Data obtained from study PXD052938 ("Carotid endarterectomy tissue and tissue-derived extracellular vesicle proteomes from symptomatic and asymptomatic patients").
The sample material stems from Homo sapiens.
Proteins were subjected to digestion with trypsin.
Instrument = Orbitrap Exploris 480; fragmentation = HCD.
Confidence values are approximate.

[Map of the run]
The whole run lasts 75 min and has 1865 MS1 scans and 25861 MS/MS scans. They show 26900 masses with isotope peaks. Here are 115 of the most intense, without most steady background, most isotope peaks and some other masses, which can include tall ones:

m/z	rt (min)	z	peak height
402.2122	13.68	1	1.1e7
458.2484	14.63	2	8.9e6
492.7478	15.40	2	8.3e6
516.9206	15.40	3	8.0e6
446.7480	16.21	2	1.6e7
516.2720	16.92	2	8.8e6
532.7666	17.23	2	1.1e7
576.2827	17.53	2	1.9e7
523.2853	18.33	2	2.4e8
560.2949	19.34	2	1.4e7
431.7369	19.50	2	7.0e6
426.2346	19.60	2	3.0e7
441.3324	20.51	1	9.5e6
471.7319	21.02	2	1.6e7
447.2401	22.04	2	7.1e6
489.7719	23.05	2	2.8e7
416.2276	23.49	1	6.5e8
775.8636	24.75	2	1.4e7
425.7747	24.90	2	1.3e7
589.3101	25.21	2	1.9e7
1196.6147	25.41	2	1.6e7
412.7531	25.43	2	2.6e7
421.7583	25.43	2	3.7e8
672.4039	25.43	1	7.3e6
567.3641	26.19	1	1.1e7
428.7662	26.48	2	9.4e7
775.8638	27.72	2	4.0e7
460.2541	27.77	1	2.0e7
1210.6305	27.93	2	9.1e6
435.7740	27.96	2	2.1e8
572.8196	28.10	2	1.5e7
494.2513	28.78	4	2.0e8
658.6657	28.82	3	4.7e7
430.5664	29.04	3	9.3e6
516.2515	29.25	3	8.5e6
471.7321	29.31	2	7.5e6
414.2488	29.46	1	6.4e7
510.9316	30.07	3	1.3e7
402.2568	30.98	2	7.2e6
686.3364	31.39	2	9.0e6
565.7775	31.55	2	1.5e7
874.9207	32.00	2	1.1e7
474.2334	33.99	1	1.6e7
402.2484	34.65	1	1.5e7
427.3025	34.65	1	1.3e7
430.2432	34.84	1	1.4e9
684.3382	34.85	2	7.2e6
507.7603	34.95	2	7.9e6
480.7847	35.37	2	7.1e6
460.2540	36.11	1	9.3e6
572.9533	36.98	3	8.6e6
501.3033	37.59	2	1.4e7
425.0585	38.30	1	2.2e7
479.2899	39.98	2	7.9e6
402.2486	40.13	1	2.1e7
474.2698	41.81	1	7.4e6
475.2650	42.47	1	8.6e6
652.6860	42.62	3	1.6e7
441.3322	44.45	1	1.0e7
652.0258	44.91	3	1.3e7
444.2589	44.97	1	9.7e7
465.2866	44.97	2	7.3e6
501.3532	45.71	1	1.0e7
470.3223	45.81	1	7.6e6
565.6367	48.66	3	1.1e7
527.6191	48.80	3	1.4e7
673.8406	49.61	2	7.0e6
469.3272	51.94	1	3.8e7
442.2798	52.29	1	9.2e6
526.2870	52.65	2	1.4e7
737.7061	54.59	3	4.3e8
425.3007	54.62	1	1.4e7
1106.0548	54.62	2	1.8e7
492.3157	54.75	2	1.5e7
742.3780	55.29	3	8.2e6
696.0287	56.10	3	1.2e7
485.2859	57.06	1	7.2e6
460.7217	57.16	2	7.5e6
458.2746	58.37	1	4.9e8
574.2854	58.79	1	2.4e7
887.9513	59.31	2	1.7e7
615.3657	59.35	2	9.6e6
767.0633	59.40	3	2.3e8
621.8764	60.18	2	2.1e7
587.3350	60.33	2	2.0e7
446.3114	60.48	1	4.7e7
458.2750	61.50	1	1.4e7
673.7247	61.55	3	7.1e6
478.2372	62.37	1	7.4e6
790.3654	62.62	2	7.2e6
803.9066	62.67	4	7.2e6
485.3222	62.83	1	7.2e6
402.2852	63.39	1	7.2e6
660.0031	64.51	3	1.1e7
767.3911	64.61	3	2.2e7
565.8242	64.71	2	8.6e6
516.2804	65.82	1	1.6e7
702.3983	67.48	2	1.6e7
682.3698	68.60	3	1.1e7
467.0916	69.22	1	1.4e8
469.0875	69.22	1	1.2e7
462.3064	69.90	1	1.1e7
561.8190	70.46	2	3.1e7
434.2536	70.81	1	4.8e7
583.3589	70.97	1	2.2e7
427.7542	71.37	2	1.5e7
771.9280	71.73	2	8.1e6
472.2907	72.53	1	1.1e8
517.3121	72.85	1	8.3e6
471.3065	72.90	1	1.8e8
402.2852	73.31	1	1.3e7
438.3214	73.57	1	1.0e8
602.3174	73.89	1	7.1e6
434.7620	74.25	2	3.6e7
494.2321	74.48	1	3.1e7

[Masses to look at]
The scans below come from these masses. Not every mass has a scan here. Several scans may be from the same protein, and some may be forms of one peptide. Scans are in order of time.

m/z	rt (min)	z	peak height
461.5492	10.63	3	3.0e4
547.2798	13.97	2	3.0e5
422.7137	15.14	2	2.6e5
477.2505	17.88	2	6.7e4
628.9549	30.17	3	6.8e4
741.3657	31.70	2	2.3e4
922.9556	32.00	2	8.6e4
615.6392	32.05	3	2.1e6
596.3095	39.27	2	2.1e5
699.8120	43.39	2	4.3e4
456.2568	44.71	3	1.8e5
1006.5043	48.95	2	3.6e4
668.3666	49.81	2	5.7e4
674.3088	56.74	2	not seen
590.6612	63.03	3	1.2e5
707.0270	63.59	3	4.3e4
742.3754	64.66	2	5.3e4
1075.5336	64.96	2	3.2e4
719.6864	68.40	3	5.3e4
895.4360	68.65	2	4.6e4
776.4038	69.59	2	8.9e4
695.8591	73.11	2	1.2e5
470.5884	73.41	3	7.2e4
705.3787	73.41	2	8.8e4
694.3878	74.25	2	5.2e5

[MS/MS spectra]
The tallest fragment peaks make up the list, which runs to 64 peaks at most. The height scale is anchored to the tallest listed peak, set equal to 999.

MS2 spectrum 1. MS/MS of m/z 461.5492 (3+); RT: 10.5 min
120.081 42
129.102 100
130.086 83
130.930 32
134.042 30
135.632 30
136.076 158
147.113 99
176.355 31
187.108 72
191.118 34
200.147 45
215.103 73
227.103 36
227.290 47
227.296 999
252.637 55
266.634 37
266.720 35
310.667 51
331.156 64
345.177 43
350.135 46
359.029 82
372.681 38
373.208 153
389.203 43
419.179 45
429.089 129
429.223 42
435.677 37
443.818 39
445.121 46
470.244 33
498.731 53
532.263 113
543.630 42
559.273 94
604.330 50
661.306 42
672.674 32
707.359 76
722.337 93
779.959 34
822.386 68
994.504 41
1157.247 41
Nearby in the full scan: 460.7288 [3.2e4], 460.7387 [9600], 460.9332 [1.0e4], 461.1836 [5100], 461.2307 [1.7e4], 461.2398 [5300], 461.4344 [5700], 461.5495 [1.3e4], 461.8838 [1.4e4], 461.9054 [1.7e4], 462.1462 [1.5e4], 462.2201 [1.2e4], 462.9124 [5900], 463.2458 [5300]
Peptide: HHSGLEYADPEK
Chance of being right: 0.99
Alternative assignments: n/a
Explained peaks:
129.102 → y1-H2O+
130.086 → y1-NH3+
136.076 → imm(Y)
147.113 → y1+
187.108 → y3++
266.634 → b5++
331.156 → b6++
350.135 → int YAD
373.208 → y3+
419.179 → b4+
532.263 → b5+
559.273 → y5+
661.306 → b6+
722.337 → y6+

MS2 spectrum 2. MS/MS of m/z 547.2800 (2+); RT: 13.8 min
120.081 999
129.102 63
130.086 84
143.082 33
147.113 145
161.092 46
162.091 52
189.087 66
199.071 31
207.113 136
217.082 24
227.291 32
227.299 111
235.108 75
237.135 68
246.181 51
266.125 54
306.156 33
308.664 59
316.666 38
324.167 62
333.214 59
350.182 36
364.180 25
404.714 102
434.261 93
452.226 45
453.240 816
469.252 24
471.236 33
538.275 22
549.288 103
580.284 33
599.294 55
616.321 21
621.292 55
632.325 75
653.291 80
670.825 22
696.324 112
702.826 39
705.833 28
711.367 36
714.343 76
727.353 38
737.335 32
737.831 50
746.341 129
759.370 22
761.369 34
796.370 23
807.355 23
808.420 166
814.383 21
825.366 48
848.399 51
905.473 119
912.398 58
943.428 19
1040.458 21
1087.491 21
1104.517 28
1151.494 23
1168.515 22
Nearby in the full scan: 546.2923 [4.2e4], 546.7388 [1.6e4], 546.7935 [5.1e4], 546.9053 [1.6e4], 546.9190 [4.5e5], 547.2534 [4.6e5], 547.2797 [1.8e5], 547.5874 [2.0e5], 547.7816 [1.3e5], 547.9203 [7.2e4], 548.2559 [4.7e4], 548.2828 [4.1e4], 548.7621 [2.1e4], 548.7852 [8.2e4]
Peptide: STPPSAYGSVK
Chance of being right: 0.99
Alternative assignments: n/a
Explained peaks:
129.102 → y1-H2O+
130.086 → y1-NH3+
147.113 → y1+
161.092 → a2+
189.087 → b2+
246.181 → y2+
333.214 → y3+
404.714 → y8++
453.240 → y9++
538.275 → precursor-H2O++
711.367 → y7+
808.420 → y8+
905.473 → y9+

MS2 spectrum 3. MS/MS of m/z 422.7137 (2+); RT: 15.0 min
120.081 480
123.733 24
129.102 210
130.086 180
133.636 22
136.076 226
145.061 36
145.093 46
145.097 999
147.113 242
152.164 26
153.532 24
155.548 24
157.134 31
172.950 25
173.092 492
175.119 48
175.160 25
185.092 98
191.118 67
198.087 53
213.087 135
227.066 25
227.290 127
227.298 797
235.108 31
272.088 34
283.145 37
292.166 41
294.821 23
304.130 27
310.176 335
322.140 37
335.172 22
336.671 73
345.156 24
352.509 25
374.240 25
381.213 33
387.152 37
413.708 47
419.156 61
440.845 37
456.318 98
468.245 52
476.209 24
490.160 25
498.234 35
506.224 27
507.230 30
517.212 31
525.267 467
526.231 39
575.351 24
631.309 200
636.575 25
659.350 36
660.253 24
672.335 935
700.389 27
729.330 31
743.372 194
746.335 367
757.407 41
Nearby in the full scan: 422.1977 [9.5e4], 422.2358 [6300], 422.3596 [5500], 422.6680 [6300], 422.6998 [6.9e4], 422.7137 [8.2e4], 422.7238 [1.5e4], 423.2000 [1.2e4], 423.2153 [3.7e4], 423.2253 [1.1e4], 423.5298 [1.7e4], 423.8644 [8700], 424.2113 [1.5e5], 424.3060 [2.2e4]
Peptide: TAFGSAYK
Chance of being right: 0.99
Alternative assignments: n/a
Explained peaks:
120.081 → imm(F)
129.102 → y1-H2O+
130.086 → y1-NH3+
136.076 → imm(Y)
145.061 → int GS
145.097 → a2+
147.113 → y1+
173.092 → b2+
235.108 → int AY
292.166 → a3+
304.130 → int SAY-H2O
310.176 → y2+
322.140 → int SAY
336.671 → y6++
381.213 → y3+
413.708 → precursor-H2O++
468.245 → y4+
525.267 → y5+
672.335 → y6+
743.372 → y7+

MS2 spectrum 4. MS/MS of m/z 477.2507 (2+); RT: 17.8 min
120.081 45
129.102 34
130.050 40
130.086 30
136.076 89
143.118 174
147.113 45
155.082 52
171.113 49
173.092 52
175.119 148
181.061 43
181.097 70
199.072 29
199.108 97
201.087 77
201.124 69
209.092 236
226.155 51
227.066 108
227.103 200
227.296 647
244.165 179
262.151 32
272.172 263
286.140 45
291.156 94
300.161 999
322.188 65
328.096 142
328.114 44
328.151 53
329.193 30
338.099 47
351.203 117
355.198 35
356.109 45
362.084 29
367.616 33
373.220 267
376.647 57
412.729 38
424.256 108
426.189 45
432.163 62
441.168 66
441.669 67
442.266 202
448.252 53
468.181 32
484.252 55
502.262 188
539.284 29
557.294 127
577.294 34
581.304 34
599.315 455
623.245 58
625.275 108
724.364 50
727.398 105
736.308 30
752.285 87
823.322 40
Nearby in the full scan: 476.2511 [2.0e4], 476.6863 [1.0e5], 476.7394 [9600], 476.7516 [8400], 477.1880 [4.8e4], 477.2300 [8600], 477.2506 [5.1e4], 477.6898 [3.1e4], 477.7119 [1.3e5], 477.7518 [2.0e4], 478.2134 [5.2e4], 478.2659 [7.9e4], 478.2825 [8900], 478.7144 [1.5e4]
Peptide: EPGLDPTPK
Chance of being right: 0.99
Alternative assignments: n/a
Explained peaks:
129.102 → y1-H2O+
130.086 → y1-NH3+
147.113 → y1+
199.108 → a2+
209.092 → b2-H2O+
226.155 → y2-H2O+
227.103 → b2+
244.165 → y2+
286.140 → int GLD
355.198 → y7-H2O++
412.729 → y8++
424.256 → y4-H2O+
442.266 → y4+
539.284 → y5-H2O+
557.294 → y5+
727.398 → y7+

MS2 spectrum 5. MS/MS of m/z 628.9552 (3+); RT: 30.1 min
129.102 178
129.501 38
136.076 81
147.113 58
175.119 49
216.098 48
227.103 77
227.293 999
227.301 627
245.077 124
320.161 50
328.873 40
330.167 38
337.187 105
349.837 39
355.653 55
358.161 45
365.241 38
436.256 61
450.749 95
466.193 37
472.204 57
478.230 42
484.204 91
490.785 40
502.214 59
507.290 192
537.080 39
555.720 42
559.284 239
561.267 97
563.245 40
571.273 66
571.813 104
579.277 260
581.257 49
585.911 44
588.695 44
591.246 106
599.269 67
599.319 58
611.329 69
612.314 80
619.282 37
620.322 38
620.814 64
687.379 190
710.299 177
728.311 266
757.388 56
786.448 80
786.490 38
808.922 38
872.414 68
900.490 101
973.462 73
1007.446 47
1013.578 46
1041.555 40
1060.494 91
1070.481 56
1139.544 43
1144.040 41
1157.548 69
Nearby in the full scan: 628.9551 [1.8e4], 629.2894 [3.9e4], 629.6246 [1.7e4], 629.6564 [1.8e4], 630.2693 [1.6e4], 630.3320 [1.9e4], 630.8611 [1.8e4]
Peptide: EKEDPEPSTDGTYVW(+3.99)K
Chance of being right: 0.90
Alternative assignments: n/a
Explained peaks:
129.102 → y1-H2O+
136.076 → imm(Y)
147.113 → y1+
320.161 → y2-NH3+
337.187 → y2+
355.653 → b6-H2O++
436.256 → y3+
478.230 → y8-H2O++
484.204 → b4-H2O+
502.214 → b4+
571.273 → a5+
579.277 → y10++
581.257 → b5-H2O+
599.269 → b5+
599.319 → y4+
710.299 → b6-H2O+
728.311 → b6+
757.388 → y6+
872.414 → y7+
973.462 → y8+
1060.494 → y9+
1139.544 → y10-H2O+
1157.548 → y10+

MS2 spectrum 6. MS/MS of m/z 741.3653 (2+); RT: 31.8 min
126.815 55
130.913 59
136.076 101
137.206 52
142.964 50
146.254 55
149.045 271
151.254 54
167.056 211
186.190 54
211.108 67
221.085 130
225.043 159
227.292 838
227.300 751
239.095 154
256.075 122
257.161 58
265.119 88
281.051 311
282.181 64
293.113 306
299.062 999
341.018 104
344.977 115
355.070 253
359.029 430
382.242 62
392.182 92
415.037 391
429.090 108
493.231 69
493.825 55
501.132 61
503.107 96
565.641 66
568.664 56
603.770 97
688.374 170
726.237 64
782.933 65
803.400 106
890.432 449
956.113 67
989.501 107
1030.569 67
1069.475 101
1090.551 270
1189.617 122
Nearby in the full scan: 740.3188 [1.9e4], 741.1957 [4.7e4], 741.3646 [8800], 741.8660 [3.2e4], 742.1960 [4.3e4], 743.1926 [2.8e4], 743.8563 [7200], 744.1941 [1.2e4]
Peptide: YEVTVSN(+0.98)QGQSLR
Chance of being right: 0.98
Alternative assignments: n/a
Explained peaks:
136.076 → imm(Y)
265.119 → a2+
293.113 → b2+
392.182 → b3+
493.231 → b4+
688.374 → y6+
803.400 → y7+
890.432 → y8+
989.501 → y9+
1090.551 → y10+
1189.617 → y11+

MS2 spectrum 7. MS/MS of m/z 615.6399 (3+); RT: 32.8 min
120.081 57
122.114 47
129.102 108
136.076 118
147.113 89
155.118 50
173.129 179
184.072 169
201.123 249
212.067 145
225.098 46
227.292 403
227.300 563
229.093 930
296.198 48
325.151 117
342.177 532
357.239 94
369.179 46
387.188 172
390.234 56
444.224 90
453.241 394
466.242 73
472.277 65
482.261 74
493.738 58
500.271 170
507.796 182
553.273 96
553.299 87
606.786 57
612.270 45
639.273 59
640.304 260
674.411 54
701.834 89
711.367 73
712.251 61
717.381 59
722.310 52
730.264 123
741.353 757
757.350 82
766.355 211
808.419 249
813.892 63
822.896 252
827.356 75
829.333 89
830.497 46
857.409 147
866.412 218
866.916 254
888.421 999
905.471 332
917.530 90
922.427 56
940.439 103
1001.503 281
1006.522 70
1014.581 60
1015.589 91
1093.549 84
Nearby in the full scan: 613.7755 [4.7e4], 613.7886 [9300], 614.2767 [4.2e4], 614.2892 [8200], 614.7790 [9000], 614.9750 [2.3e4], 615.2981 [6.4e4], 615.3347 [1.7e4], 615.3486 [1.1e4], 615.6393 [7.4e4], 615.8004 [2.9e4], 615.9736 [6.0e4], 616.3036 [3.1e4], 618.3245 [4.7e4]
Compared with scan 2, this peptide measures about 751.35 Da heavier. The peaks in common include scan 2's y1+, y7+, y8+, y9+ and y9++. Moved by the same mass: scan 2's b2+ to 940.439 (b9+ here).
Peptide: LSLEGDHSTPPSAYGSVK
Chance of being right: 0.99
Alternative assignments: n/a
Explained peaks:
129.102 → y1-H2O+
136.076 → imm(Y)
147.113 → y1+
173.129 → a2+
201.123 → b2+
296.198 → b3-H2O+
387.188 → int SLEG
390.234 → y4+
453.241 → y9++
472.277 → a5+
482.261 → b5-H2O+
500.271 → b5+
553.299 → y5+
701.834 → y14++
711.367 → y7+
757.350 → y15-H2O++
766.355 → y15++
808.419 → y8+
813.892 → y16-H2O++
822.896 → y16++
857.409 → y17-H2O++
866.412 → y17++
866.916 → y17++ isotope
905.471 → y9+
922.427 → b9-H2O+
940.439 → b9+
1006.522 → y10+
1093.549 → y11+
Probably co-isolated: NNLFTSSAGYR [z=2] - b2+ 229.093, b3+ 342.177, y4+ 466.242, y5+ 553.273, y6+ 640.304, y7+ 741.353, y8+ 888.421, y9+ 1001.503

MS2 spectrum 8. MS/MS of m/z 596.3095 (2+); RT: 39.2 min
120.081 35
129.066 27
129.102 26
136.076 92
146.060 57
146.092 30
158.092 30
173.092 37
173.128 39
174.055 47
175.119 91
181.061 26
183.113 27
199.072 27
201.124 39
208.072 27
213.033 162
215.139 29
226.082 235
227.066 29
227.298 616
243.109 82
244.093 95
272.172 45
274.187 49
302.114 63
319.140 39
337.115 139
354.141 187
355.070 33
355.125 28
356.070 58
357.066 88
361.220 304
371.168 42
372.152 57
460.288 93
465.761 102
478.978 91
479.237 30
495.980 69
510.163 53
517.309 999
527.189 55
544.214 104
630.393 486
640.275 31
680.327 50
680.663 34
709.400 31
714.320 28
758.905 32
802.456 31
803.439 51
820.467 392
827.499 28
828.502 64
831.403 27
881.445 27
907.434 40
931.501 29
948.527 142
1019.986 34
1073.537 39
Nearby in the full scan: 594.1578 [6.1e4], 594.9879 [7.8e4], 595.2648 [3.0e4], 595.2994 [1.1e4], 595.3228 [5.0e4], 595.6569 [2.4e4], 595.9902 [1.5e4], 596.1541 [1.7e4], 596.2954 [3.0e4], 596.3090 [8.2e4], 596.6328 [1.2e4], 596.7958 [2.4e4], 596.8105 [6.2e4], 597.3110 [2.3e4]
Peptide: ENQW(+3.99)LGVSVR
Chance of being right: 0.90
Alternative assignments: n/a
Explained peaks:
158.092 → y1-NH3+
175.119 → y1+
226.082 → b2-H2O+
227.066 → b2-NH3+
243.109 → int NQ
244.093 → b2+
274.187 → y2+
319.140 → int QW(+3.99)
354.141 → b3-H2O+
355.125 → b3-NH3+
361.220 → y3+
372.152 → b3+
460.288 → y4+
465.761 → y8-H2O++
517.309 → y5+
544.214 → b4-H2O+
630.393 → y6+
714.320 → b6-H2O+
802.456 → y7-H2O+
803.439 → y7-NH3+
820.467 → y7+
831.403 → b7+
931.501 → y8-NH3+
948.527 → y8+

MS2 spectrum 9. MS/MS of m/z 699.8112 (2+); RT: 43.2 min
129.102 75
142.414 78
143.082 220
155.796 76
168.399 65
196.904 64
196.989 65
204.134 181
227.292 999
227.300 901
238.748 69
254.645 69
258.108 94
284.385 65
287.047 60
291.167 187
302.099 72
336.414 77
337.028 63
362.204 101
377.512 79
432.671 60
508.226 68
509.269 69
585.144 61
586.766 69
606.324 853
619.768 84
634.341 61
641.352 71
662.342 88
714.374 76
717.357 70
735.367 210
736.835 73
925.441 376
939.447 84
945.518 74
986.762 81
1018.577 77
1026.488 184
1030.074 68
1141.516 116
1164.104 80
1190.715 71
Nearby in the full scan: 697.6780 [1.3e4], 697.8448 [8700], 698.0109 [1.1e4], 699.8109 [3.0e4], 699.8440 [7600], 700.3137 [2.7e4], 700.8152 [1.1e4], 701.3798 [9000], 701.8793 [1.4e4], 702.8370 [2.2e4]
Peptide: AADDTW(+3.99)EPFASGK
Chance of being right: 0.90
Alternative assignments: n/a
Explained peaks:
129.102 → y1-H2O+
143.082 → b2+
204.134 → y2+
258.108 → b3+
291.167 → y3+
302.099 → int ADD
362.204 → y4+
509.269 → y5+
606.324 → y6+
619.768 → y11-H2O++
717.357 → y7-H2O+
735.367 → y7+
925.441 → y8+
1026.488 → y9+
1141.516 → y10+

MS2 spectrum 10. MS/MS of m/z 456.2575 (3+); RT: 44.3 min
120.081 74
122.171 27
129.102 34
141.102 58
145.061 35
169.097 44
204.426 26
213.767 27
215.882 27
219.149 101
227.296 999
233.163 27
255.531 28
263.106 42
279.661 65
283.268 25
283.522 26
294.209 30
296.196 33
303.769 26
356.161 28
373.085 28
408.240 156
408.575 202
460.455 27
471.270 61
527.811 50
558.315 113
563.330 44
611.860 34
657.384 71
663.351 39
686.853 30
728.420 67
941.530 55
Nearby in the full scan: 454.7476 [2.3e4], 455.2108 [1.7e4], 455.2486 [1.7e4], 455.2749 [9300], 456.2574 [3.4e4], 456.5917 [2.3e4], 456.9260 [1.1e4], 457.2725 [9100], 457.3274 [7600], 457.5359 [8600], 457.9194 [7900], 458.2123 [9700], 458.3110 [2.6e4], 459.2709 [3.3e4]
Peptide: GSPAINVAVHVFR
Chance of being right: 0.99
Alternative assignments: n/a
Explained peaks:
120.081 → imm(F)
145.061 → b2+
279.661 → y4++
408.240 → y11+++
408.575 → y11+++ isotope
471.270 → y8++
527.811 → y9++
558.315 → y4+
563.330 → y10++
611.860 → y11++
657.384 → y5+
728.420 → y6+
941.530 → y8+

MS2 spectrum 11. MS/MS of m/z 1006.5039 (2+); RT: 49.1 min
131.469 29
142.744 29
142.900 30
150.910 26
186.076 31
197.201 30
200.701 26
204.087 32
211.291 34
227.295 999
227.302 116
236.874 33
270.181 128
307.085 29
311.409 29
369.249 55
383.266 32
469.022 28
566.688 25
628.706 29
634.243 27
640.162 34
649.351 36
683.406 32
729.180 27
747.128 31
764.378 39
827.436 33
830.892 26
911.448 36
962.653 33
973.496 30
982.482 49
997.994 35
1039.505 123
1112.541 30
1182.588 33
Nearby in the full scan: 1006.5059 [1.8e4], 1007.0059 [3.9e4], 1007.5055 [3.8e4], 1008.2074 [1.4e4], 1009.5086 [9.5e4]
Peptide: VAVVLM(+15.99)DTQGAFDSQSTVK
Chance of being right: 0.90
Alternative assignments: n/a
Explained peaks:
270.181 → b3+
369.249 → b4+
383.266 → int AVVL
649.351 → y6+
764.378 → y7+
827.436 → b8-H2O+
911.448 → y8+
973.496 → b9+
982.482 → y9+
997.994 → precursor-NH3++
1039.505 → y10+

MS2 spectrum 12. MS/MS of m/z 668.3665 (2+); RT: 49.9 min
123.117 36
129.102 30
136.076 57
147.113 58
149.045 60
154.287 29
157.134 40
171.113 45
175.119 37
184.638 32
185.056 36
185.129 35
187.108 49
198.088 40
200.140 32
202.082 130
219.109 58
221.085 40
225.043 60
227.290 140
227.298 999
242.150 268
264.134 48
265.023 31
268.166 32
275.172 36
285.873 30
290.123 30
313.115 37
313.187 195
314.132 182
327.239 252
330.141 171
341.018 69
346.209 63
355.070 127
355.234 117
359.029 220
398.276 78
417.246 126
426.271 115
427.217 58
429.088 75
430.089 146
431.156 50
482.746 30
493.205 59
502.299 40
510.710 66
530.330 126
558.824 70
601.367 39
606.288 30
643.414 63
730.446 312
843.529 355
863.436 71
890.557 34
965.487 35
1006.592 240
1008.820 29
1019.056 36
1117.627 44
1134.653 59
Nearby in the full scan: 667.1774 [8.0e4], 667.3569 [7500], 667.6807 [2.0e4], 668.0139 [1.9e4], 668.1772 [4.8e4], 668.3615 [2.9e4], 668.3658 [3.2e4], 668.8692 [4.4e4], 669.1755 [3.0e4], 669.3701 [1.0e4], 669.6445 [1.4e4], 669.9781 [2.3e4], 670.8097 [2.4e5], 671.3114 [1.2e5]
Peptide: SNQYLSILAAQK
Chance of being right: 0.99
Alternative assignments: n/a
Explained peaks:
129.102 → y1-H2O+
136.076 → imm(Y)
147.113 → y1+
185.056 → b2-NH3+
202.082 → b2+
275.172 → y2+
313.115 → b3-NH3+
330.141 → b3+
346.209 → y3+
417.246 → y4+
493.205 → b4+
530.330 → y5+
558.824 → y10-H2O++
606.288 → b5+
643.414 → y6+
730.446 → y7+
843.529 → y8+
1006.592 → y9+
1117.627 → y10-NH3+
1134.653 → y10+

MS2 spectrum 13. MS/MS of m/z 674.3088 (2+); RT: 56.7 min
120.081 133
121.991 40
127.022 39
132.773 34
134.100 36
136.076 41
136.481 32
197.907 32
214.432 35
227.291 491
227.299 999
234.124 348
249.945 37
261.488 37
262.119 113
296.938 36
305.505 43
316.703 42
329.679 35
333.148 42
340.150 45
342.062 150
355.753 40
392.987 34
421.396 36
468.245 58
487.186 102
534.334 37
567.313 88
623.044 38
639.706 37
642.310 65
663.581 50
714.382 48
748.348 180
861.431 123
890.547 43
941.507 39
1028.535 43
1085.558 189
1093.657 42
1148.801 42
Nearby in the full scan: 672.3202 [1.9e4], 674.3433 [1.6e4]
Peptide: (-17.03)-QEVM(+15.99)ISDLEER
Chance of being right: 0.90
Alternative assignments: n/a
Explained peaks:
340.150 → b3+
487.186 → b4+
642.310 → precursor-CH4SO++
748.348 → y6+
861.431 → y7+

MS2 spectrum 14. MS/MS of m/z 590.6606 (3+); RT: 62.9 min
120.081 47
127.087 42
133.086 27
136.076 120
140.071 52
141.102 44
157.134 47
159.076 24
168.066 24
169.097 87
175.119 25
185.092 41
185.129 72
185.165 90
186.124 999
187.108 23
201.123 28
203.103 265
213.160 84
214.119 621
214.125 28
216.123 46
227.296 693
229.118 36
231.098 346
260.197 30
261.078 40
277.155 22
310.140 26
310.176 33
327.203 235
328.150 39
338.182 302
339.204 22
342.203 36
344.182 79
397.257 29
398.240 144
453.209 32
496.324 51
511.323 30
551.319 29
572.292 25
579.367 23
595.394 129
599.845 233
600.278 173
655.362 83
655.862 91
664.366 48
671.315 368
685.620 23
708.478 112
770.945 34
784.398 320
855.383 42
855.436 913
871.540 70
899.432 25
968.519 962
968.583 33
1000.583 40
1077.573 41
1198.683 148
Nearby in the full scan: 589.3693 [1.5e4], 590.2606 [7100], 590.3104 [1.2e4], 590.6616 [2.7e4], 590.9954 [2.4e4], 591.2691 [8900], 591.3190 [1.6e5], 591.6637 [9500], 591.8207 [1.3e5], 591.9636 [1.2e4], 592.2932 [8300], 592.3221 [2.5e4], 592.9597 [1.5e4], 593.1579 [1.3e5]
Peptide: TELVEPTEYLVVHLK
Chance of being right: 0.99
Alternative assignments: n/a
Explained peaks:
136.076 → imm(Y)
203.103 → a2+
231.098 → b2+
260.197 → y2+
310.140 → int EPT-H2O
328.150 → int EPT
342.203 → int ELV
344.182 → b3+
397.257 → y3+
496.324 → y4+
551.319 → y9++
572.292 → b5+
595.394 → y5+
599.845 → y10++
655.362 → y11-H2O++
655.862 → y11-H2O++ isotope
664.366 → y11++
708.478 → y6+
871.540 → y7+
899.432 → b8+
1000.583 → y8+
1198.683 → y10+

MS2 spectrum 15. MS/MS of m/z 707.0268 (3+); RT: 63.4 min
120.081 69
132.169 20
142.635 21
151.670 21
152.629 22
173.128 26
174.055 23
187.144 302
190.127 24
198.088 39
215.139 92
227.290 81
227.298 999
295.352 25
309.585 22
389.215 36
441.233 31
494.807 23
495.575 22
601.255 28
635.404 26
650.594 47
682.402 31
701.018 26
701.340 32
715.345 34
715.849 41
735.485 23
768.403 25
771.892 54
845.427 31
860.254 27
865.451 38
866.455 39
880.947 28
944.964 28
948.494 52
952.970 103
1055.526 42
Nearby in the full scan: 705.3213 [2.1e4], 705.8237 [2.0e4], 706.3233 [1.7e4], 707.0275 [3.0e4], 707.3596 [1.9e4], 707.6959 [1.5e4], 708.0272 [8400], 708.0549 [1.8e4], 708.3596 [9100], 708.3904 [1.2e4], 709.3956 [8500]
Peptide: TLGSAFLNIM(+15.99)W(+3.99)PHEIANGK
Chance of being right: 0.90
Alternative assignments: n/a
Explained peaks:
120.081 → imm(F)
187.144 → a2+
215.139 → b2+
389.215 → y4+
701.018 → precursor-H2O+++
715.345 → y12++
715.849 → y12++ isotope
768.403 → y7+
771.892 → y13++
845.427 → y14++
865.451 → y8+
866.455 → y8+ isotope
880.947 → y15++
952.970 → y17++
1055.526 → y9+

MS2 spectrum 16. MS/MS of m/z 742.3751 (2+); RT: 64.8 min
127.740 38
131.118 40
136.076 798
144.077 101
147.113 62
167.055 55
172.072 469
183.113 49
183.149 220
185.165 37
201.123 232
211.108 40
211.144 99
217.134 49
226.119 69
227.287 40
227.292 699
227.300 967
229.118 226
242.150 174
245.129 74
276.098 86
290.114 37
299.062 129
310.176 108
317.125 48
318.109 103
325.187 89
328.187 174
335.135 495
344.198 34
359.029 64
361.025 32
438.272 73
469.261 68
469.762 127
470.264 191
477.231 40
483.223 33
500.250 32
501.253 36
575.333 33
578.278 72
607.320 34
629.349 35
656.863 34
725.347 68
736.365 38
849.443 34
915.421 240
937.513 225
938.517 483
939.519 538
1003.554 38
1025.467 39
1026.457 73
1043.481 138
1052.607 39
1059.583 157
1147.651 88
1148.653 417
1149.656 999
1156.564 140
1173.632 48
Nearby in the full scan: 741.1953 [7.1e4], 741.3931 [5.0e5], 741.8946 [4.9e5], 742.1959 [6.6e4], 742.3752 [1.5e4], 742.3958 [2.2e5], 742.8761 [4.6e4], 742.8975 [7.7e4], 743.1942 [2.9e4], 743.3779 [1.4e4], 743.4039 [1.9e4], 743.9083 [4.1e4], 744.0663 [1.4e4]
Peptide: EVVLQW(+3.99)FTENSK
Chance of being right: 0.90
Alternative assignments: n/a
Explained peaks:
147.113 → y1+
201.123 → a2+
211.108 → b2-H2O+
229.118 → b2+
310.176 → b3-H2O+
328.187 → b3+
477.231 → y4+
578.278 → y5+
725.347 → y6+
915.421 → y7+
1025.467 → y8-H2O+
1026.457 → y8-NH3+
1043.481 → y8+
1156.564 → y9+

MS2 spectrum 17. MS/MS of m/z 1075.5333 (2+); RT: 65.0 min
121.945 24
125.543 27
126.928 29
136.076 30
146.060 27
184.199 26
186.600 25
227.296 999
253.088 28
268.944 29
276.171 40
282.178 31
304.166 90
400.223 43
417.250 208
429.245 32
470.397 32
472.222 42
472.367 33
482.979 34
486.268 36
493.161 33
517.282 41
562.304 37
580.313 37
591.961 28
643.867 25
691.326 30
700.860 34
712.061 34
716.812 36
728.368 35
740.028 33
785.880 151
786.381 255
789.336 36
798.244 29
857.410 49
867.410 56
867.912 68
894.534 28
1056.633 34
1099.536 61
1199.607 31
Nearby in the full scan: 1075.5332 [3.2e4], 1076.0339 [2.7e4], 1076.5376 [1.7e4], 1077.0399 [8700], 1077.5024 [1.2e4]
Peptide: W(+3.99)LLYPM(+15.99)QVELEGGQGPGQK
Chance of being right: 0.35
Alternative assignments: n/a
Explained peaks:
136.076 → imm(Y)
276.171 → a2+
304.166 → b2+
417.250 → b3+
429.245 → y4+
472.222 → int PM(+15.99)QV
486.268 → y5+
562.304 → b4-H2O+
580.313 → b4+
728.368 → y8+
785.880 → y15++
786.381 → y15++ isotope
857.410 → y9+
867.410 → y16++
867.912 → y16++ isotope
1099.536 → y11+

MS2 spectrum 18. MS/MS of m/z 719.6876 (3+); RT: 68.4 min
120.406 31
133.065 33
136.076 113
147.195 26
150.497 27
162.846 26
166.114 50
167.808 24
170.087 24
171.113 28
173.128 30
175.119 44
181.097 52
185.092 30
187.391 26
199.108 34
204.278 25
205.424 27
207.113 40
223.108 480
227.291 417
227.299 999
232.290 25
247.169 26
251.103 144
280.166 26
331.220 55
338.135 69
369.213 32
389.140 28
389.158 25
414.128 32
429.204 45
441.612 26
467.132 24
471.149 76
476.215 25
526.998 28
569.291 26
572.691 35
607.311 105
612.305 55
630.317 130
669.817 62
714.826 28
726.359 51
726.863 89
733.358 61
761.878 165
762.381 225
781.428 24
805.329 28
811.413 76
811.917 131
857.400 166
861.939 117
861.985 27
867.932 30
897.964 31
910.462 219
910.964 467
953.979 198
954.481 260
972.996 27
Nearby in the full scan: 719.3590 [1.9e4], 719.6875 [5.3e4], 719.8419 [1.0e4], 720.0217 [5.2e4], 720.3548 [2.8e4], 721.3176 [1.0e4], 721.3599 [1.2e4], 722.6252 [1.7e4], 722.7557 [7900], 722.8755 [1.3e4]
Peptide: SYSPTVALDYVLDADTDRR
Chance of being right: 0.99
Alternative assignments: n/a
Explained peaks:
136.076 → imm(Y)
166.114 → y2++
175.119 → y1+
223.108 → a2+
251.103 → b2+
331.220 → y2+
338.135 → b3+
369.213 → int PTVA
607.311 → y16+++
612.305 → y10++
669.817 → y11++
726.359 → y12++
733.358 → y6+
761.878 → y13++
762.381 → y13++ isotope
811.413 → y14++
811.917 → y14++ isotope
861.939 → y15++
910.462 → y16++
910.964 → y16++ isotope
953.979 → y17++
954.481 → y17++ isotope

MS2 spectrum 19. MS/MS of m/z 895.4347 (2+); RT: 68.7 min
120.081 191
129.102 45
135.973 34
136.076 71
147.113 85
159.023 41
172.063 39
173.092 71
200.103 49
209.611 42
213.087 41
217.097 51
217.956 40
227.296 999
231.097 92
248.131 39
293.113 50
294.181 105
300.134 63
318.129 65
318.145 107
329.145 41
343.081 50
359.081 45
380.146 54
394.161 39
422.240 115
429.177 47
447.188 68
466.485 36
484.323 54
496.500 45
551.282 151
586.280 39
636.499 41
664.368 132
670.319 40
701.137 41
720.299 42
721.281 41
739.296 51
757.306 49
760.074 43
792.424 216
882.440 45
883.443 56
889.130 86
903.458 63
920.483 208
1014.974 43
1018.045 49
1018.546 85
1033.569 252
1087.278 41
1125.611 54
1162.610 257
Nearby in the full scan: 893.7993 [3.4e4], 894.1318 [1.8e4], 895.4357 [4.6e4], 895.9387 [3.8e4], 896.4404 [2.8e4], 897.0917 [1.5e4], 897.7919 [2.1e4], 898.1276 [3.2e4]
Peptide: FSTEYELQQLEQFK
Chance of being right: 0.99
Alternative assignments: n/a
Explained peaks:
120.081 → imm(F)
129.102 → y1-H2O+
136.076 → imm(Y)
147.113 → y1+
213.087 → int TE-H2O
217.097 → b2-H2O+
231.097 → int TE
293.113 → int EY
294.181 → y2+
318.129 → int STE
318.145 → b3-H2O+
394.161 → int TEY
422.240 → y3+
447.188 → b4-H2O+
551.282 → y4+
664.368 → y5+
739.296 → b6-H2O+
757.306 → b6+
792.424 → y6+
903.458 → y7-NH3+
920.483 → y7+
1033.569 → y8+
1162.610 → y9+

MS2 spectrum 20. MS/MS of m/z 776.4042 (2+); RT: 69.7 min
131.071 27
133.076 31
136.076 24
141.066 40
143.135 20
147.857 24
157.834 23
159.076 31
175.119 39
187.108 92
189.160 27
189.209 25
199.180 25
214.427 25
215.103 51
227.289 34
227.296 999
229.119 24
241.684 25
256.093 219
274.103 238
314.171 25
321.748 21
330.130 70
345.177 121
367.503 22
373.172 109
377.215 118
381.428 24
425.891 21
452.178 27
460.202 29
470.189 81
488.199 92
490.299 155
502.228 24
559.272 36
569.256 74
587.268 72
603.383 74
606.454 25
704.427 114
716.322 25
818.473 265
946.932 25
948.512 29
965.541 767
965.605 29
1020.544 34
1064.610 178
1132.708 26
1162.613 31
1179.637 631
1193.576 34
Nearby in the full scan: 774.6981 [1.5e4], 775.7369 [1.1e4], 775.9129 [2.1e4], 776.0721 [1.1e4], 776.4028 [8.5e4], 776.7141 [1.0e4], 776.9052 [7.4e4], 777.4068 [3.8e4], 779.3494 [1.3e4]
Peptide: GTDVN(+0.98)VFNTILTTR
Chance of being right: 0.99
Alternative assignments: n/a
Explained peaks:
141.066 → b2-H2O+
159.076 → b2+
175.119 → y1+
187.108 → int DV-CO
215.103 → int DV
256.093 → b3-H2O+
274.103 → b3+
314.171 → int VN(+0.98)V
330.130 → int DVN(+0.98)
345.177 → a4+
373.172 → b4+
377.215 → y3+
460.202 → a5+
470.189 → b5-H2O+
488.199 → b5+
490.299 → y4+
559.272 → a6+
569.256 → b6-H2O+
587.268 → b6+
603.383 → y5+
704.427 → y6+
716.322 → b7-H2O+
818.473 → y7+
948.512 → y8-NH3+
965.541 → y8+
1064.610 → y9+
1162.613 → y10-NH3+
1179.637 → y10+

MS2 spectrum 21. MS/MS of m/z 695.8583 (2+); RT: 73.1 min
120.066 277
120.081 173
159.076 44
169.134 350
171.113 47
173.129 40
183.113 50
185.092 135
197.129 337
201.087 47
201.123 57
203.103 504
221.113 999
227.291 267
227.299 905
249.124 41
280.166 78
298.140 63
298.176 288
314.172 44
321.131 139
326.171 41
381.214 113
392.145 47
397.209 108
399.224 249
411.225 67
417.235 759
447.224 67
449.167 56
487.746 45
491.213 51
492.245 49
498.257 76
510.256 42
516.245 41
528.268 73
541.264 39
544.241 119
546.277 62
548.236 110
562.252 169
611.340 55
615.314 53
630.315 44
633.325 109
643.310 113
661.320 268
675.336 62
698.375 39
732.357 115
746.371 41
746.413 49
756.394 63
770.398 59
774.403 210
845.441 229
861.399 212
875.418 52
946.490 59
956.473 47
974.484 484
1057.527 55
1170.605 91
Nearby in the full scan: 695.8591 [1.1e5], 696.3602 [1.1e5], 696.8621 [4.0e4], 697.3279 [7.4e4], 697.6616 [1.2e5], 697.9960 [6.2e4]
Peptide: LGFEDVIAEPVTT
Chance of being right: 0.99
Alternative assignments: n/a
Explained peaks:
120.066 → y1+
120.081 → imm(F)
169.134 → int PV-CO
171.113 → b2+
173.129 → int VT-CO
183.113 → int VT-H2O
197.129 → int PV
201.087 → int AE
201.123 → int VT
203.103 → y2-H2O+
221.113 → y2+
280.166 → int PVT-H2O
298.140 → int AEP
298.176 → int PVT
314.172 → int IAE
326.171 → int EPV
392.145 → int FED
397.209 → int AEPV
399.224 → y4-H2O+
411.225 → int IAEP
417.235 → y4+
447.224 → b4+
449.167 → int GFED
491.213 → int FEDV
528.268 → y5-H2O+
544.241 → b5-H2O+
546.277 → y5+
562.252 → b5+
633.325 → a6+
643.310 → b6-H2O+
661.320 → b6+
746.413 → a7+
756.394 → b7-H2O+
774.403 → b7+
845.441 → b8+
946.490 → a9+
956.473 → b9-H2O+
974.484 → b9+
1170.605 → b11+

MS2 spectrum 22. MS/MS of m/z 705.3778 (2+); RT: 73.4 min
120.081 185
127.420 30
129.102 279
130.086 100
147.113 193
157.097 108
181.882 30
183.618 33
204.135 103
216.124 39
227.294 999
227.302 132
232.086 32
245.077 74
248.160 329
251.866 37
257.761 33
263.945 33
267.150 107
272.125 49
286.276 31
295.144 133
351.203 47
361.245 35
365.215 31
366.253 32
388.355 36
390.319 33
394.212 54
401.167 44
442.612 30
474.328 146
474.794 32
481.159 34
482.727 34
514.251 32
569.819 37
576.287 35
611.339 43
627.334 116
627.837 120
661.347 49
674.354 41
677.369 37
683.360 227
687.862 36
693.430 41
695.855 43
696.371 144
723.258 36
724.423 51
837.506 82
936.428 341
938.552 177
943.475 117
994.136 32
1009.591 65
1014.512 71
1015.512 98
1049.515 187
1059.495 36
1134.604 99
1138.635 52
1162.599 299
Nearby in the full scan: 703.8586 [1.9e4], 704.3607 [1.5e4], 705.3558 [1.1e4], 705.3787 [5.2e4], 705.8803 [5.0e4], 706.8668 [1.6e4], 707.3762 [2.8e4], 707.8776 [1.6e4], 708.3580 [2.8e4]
Peptide: GVDEATIIDILTK, carrying a sodium ion in place of a proton (+21.982 Da) at an undetermined site
Chance of being right: 0.90
Alternative assignments: n/a
Explained peaks:
129.102 → a2+
130.086 → y1-NH3+
147.113 → y1+
157.097 → b2+
245.077 → int DE
248.160 → y2+
272.125 → b3+
361.245 → y3+
401.167 → b4+
474.328 → y4+
569.819 → y10++
611.339 → y5+
627.334 → y11++
627.837 → y11++ isotope
696.371 → precursor-H2O++
724.423 → y6+
837.506 → y7+
936.428 → b9+
938.552 → y8+
1009.591 → y9+
1049.515 → b10+
1134.604 → a11+
1138.635 → y10+
1162.599 → b11+

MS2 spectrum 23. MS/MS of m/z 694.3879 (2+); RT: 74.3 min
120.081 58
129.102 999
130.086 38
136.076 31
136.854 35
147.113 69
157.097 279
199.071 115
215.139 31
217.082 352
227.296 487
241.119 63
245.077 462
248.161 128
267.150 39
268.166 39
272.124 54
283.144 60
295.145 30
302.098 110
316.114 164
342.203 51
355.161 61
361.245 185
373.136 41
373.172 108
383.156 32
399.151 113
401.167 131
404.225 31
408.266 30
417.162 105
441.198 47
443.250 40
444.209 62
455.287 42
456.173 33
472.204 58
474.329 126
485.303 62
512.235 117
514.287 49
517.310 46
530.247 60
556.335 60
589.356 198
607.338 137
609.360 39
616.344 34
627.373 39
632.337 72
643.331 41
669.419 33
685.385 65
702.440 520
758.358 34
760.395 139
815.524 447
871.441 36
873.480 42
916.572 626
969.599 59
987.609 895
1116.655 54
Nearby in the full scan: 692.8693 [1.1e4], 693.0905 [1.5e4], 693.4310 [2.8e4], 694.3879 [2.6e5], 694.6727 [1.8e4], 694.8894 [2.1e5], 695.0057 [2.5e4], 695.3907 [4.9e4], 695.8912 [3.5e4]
Relative to scan 22, the neutral mass is about 21.98 Da lighter. Recurring here: that scan's b2+, b3+, b4+, y1+, y2+, y3+ and y4+. Moved by the same mass: scan 22's y5+ to 589.356, y6+ to 702.440, y7+ to 815.524, y8+ to 916.572, y9+ to 987.609.
Peptide: GVDEATIIDILTK
Chance of being right: 0.99
Alternative assignments: n/a
Explained peaks:
129.102 → a2+
130.086 → y1-NH3+
147.113 → y1+
157.097 → b2+
215.139 → int TI
217.082 → int DE-CO
245.077 → int DE
248.161 → y2+
272.124 → b3+
316.114 → int DEA
342.203 → int IID
361.245 → y3+
373.172 → a4+
383.156 → b4-H2O+
401.167 → b4+
408.266 → y7++
417.162 → int DEAT
443.250 → int TIID
444.209 → a5+
455.287 → int IIDI
472.204 → b5+
474.329 → y4+
485.303 → y9-H2O++
589.356 → y5+
607.338 → y11-H2O++
616.344 → y11++
685.385 → precursor-H2O++
702.440 → y6+
815.524 → y7+
916.572 → y8+
969.599 → y9-H2O+
987.609 → y9+
1116.655 → y10+

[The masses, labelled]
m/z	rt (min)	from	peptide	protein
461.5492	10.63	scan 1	HHSGLEYADPEK	CAV2
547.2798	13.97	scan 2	STPPSAYGSVK	ANXA2 (or a close relative)
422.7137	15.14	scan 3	TAFGSAYK	MYH10
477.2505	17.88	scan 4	EPGLDPTPK	ITGA11
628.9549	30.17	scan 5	EKEDPEPSTDGTYVW(+3.99)K	PCYOX1
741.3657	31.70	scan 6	YEVTVSN(+0.98)QGQSLR	ITGA7
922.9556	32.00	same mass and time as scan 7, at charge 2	LSLEGDHSTPPSAYGSVK	ANXA2 (or a close relative)
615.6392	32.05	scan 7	LSLEGDHSTPPSAYGSVK	ANXA2 (or a close relative)
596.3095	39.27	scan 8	ENQW(+3.99)LGVSVR	ITGA7
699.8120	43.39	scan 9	AADDTW(+3.99)EPFASGK	TTR
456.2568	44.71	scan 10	GSPAINVAVHVFR	TTR
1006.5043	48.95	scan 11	VAVVLM(+15.99)DTQGAFDSQSTVK	ATL3
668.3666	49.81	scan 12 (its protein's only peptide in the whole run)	SNQYLSILAAQK	KCNMB1 (rests on one peptide)
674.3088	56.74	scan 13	(-17.03)-QEVM(+15.99)ISDLEER	MYH10
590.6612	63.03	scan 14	TELVEPTEYLVVHLK	ANPEP
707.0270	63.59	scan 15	TLGSAFLNIM(+15.99)W(+3.99)PHEIANGK	ITGA7
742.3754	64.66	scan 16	EVVLQW(+3.99)FTENSK	ANPEP
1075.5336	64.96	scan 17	W(+3.99)LLYPM(+15.99)QVELEGGQGPGQK (only a guess)	ITGA7, if the peptide is right
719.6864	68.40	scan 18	SYSPTVALDYVLDADTDRR	ITGA7
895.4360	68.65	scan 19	FSTEYELQQLEQFK	ANPEP
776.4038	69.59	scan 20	GTDVN(+0.98)VFNTILTTR	ANXA1
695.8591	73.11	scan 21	LGFEDVIAEPVTT	CAV2
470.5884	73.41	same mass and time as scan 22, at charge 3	GVDEATIIDILTK, carrying a sodium ion in place of a proton (+21.982 Da) at an undetermined site	ANXA1
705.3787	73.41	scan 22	GVDEATIIDILTK + a sodium ion in place of a proton (+21.982 Da) (site open)	ANXA1
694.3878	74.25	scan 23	GVDEATIIDILTK	ANXA1

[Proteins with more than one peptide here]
- Scans 1 and 21: 2 peptides of Caveolin-2 (CAV2, P51636). These scans cover residues 21-32 and 51-63 of its 162 residues.
- Scans 2 and 7: 2 peptides of Annexin A2 (ANXA2, P07355). These scans cover residues 11-28 of its 339 residues. Each could also come from a close relative.
- Scans 3 and 13: 2 peptides of Myosin-10 (MYH10, P35580). These scans cover residues 637-644 and 1032-1042 of its 1976 residues.
- Scans 6, 8, 15 and 18: 4 peptides of Integrin alpha-7 (ITGA7, Q13683). These scans cover residues 120-129, 561-579 and 886-917 of its 1181 residues. Scan 17 may belong here too.
- Scans 9 and 10: 2 peptides of Transthyretin (TTR, P02766). These scans cover residues 42-54 and 56-68 of its 147 residues.
- Scans 14, 16 and 19: 3 peptides of Aminopeptidase N (ANPEP, P15144). These scans cover residues 153-167, 909-922 and 956-967 of its 967 residues.
- Scans 20, 22 and 23: 2 peptides of Annexin A1 (ANXA1, P04083). These scans cover residues 59-71 and 215-228 of its 346 residues.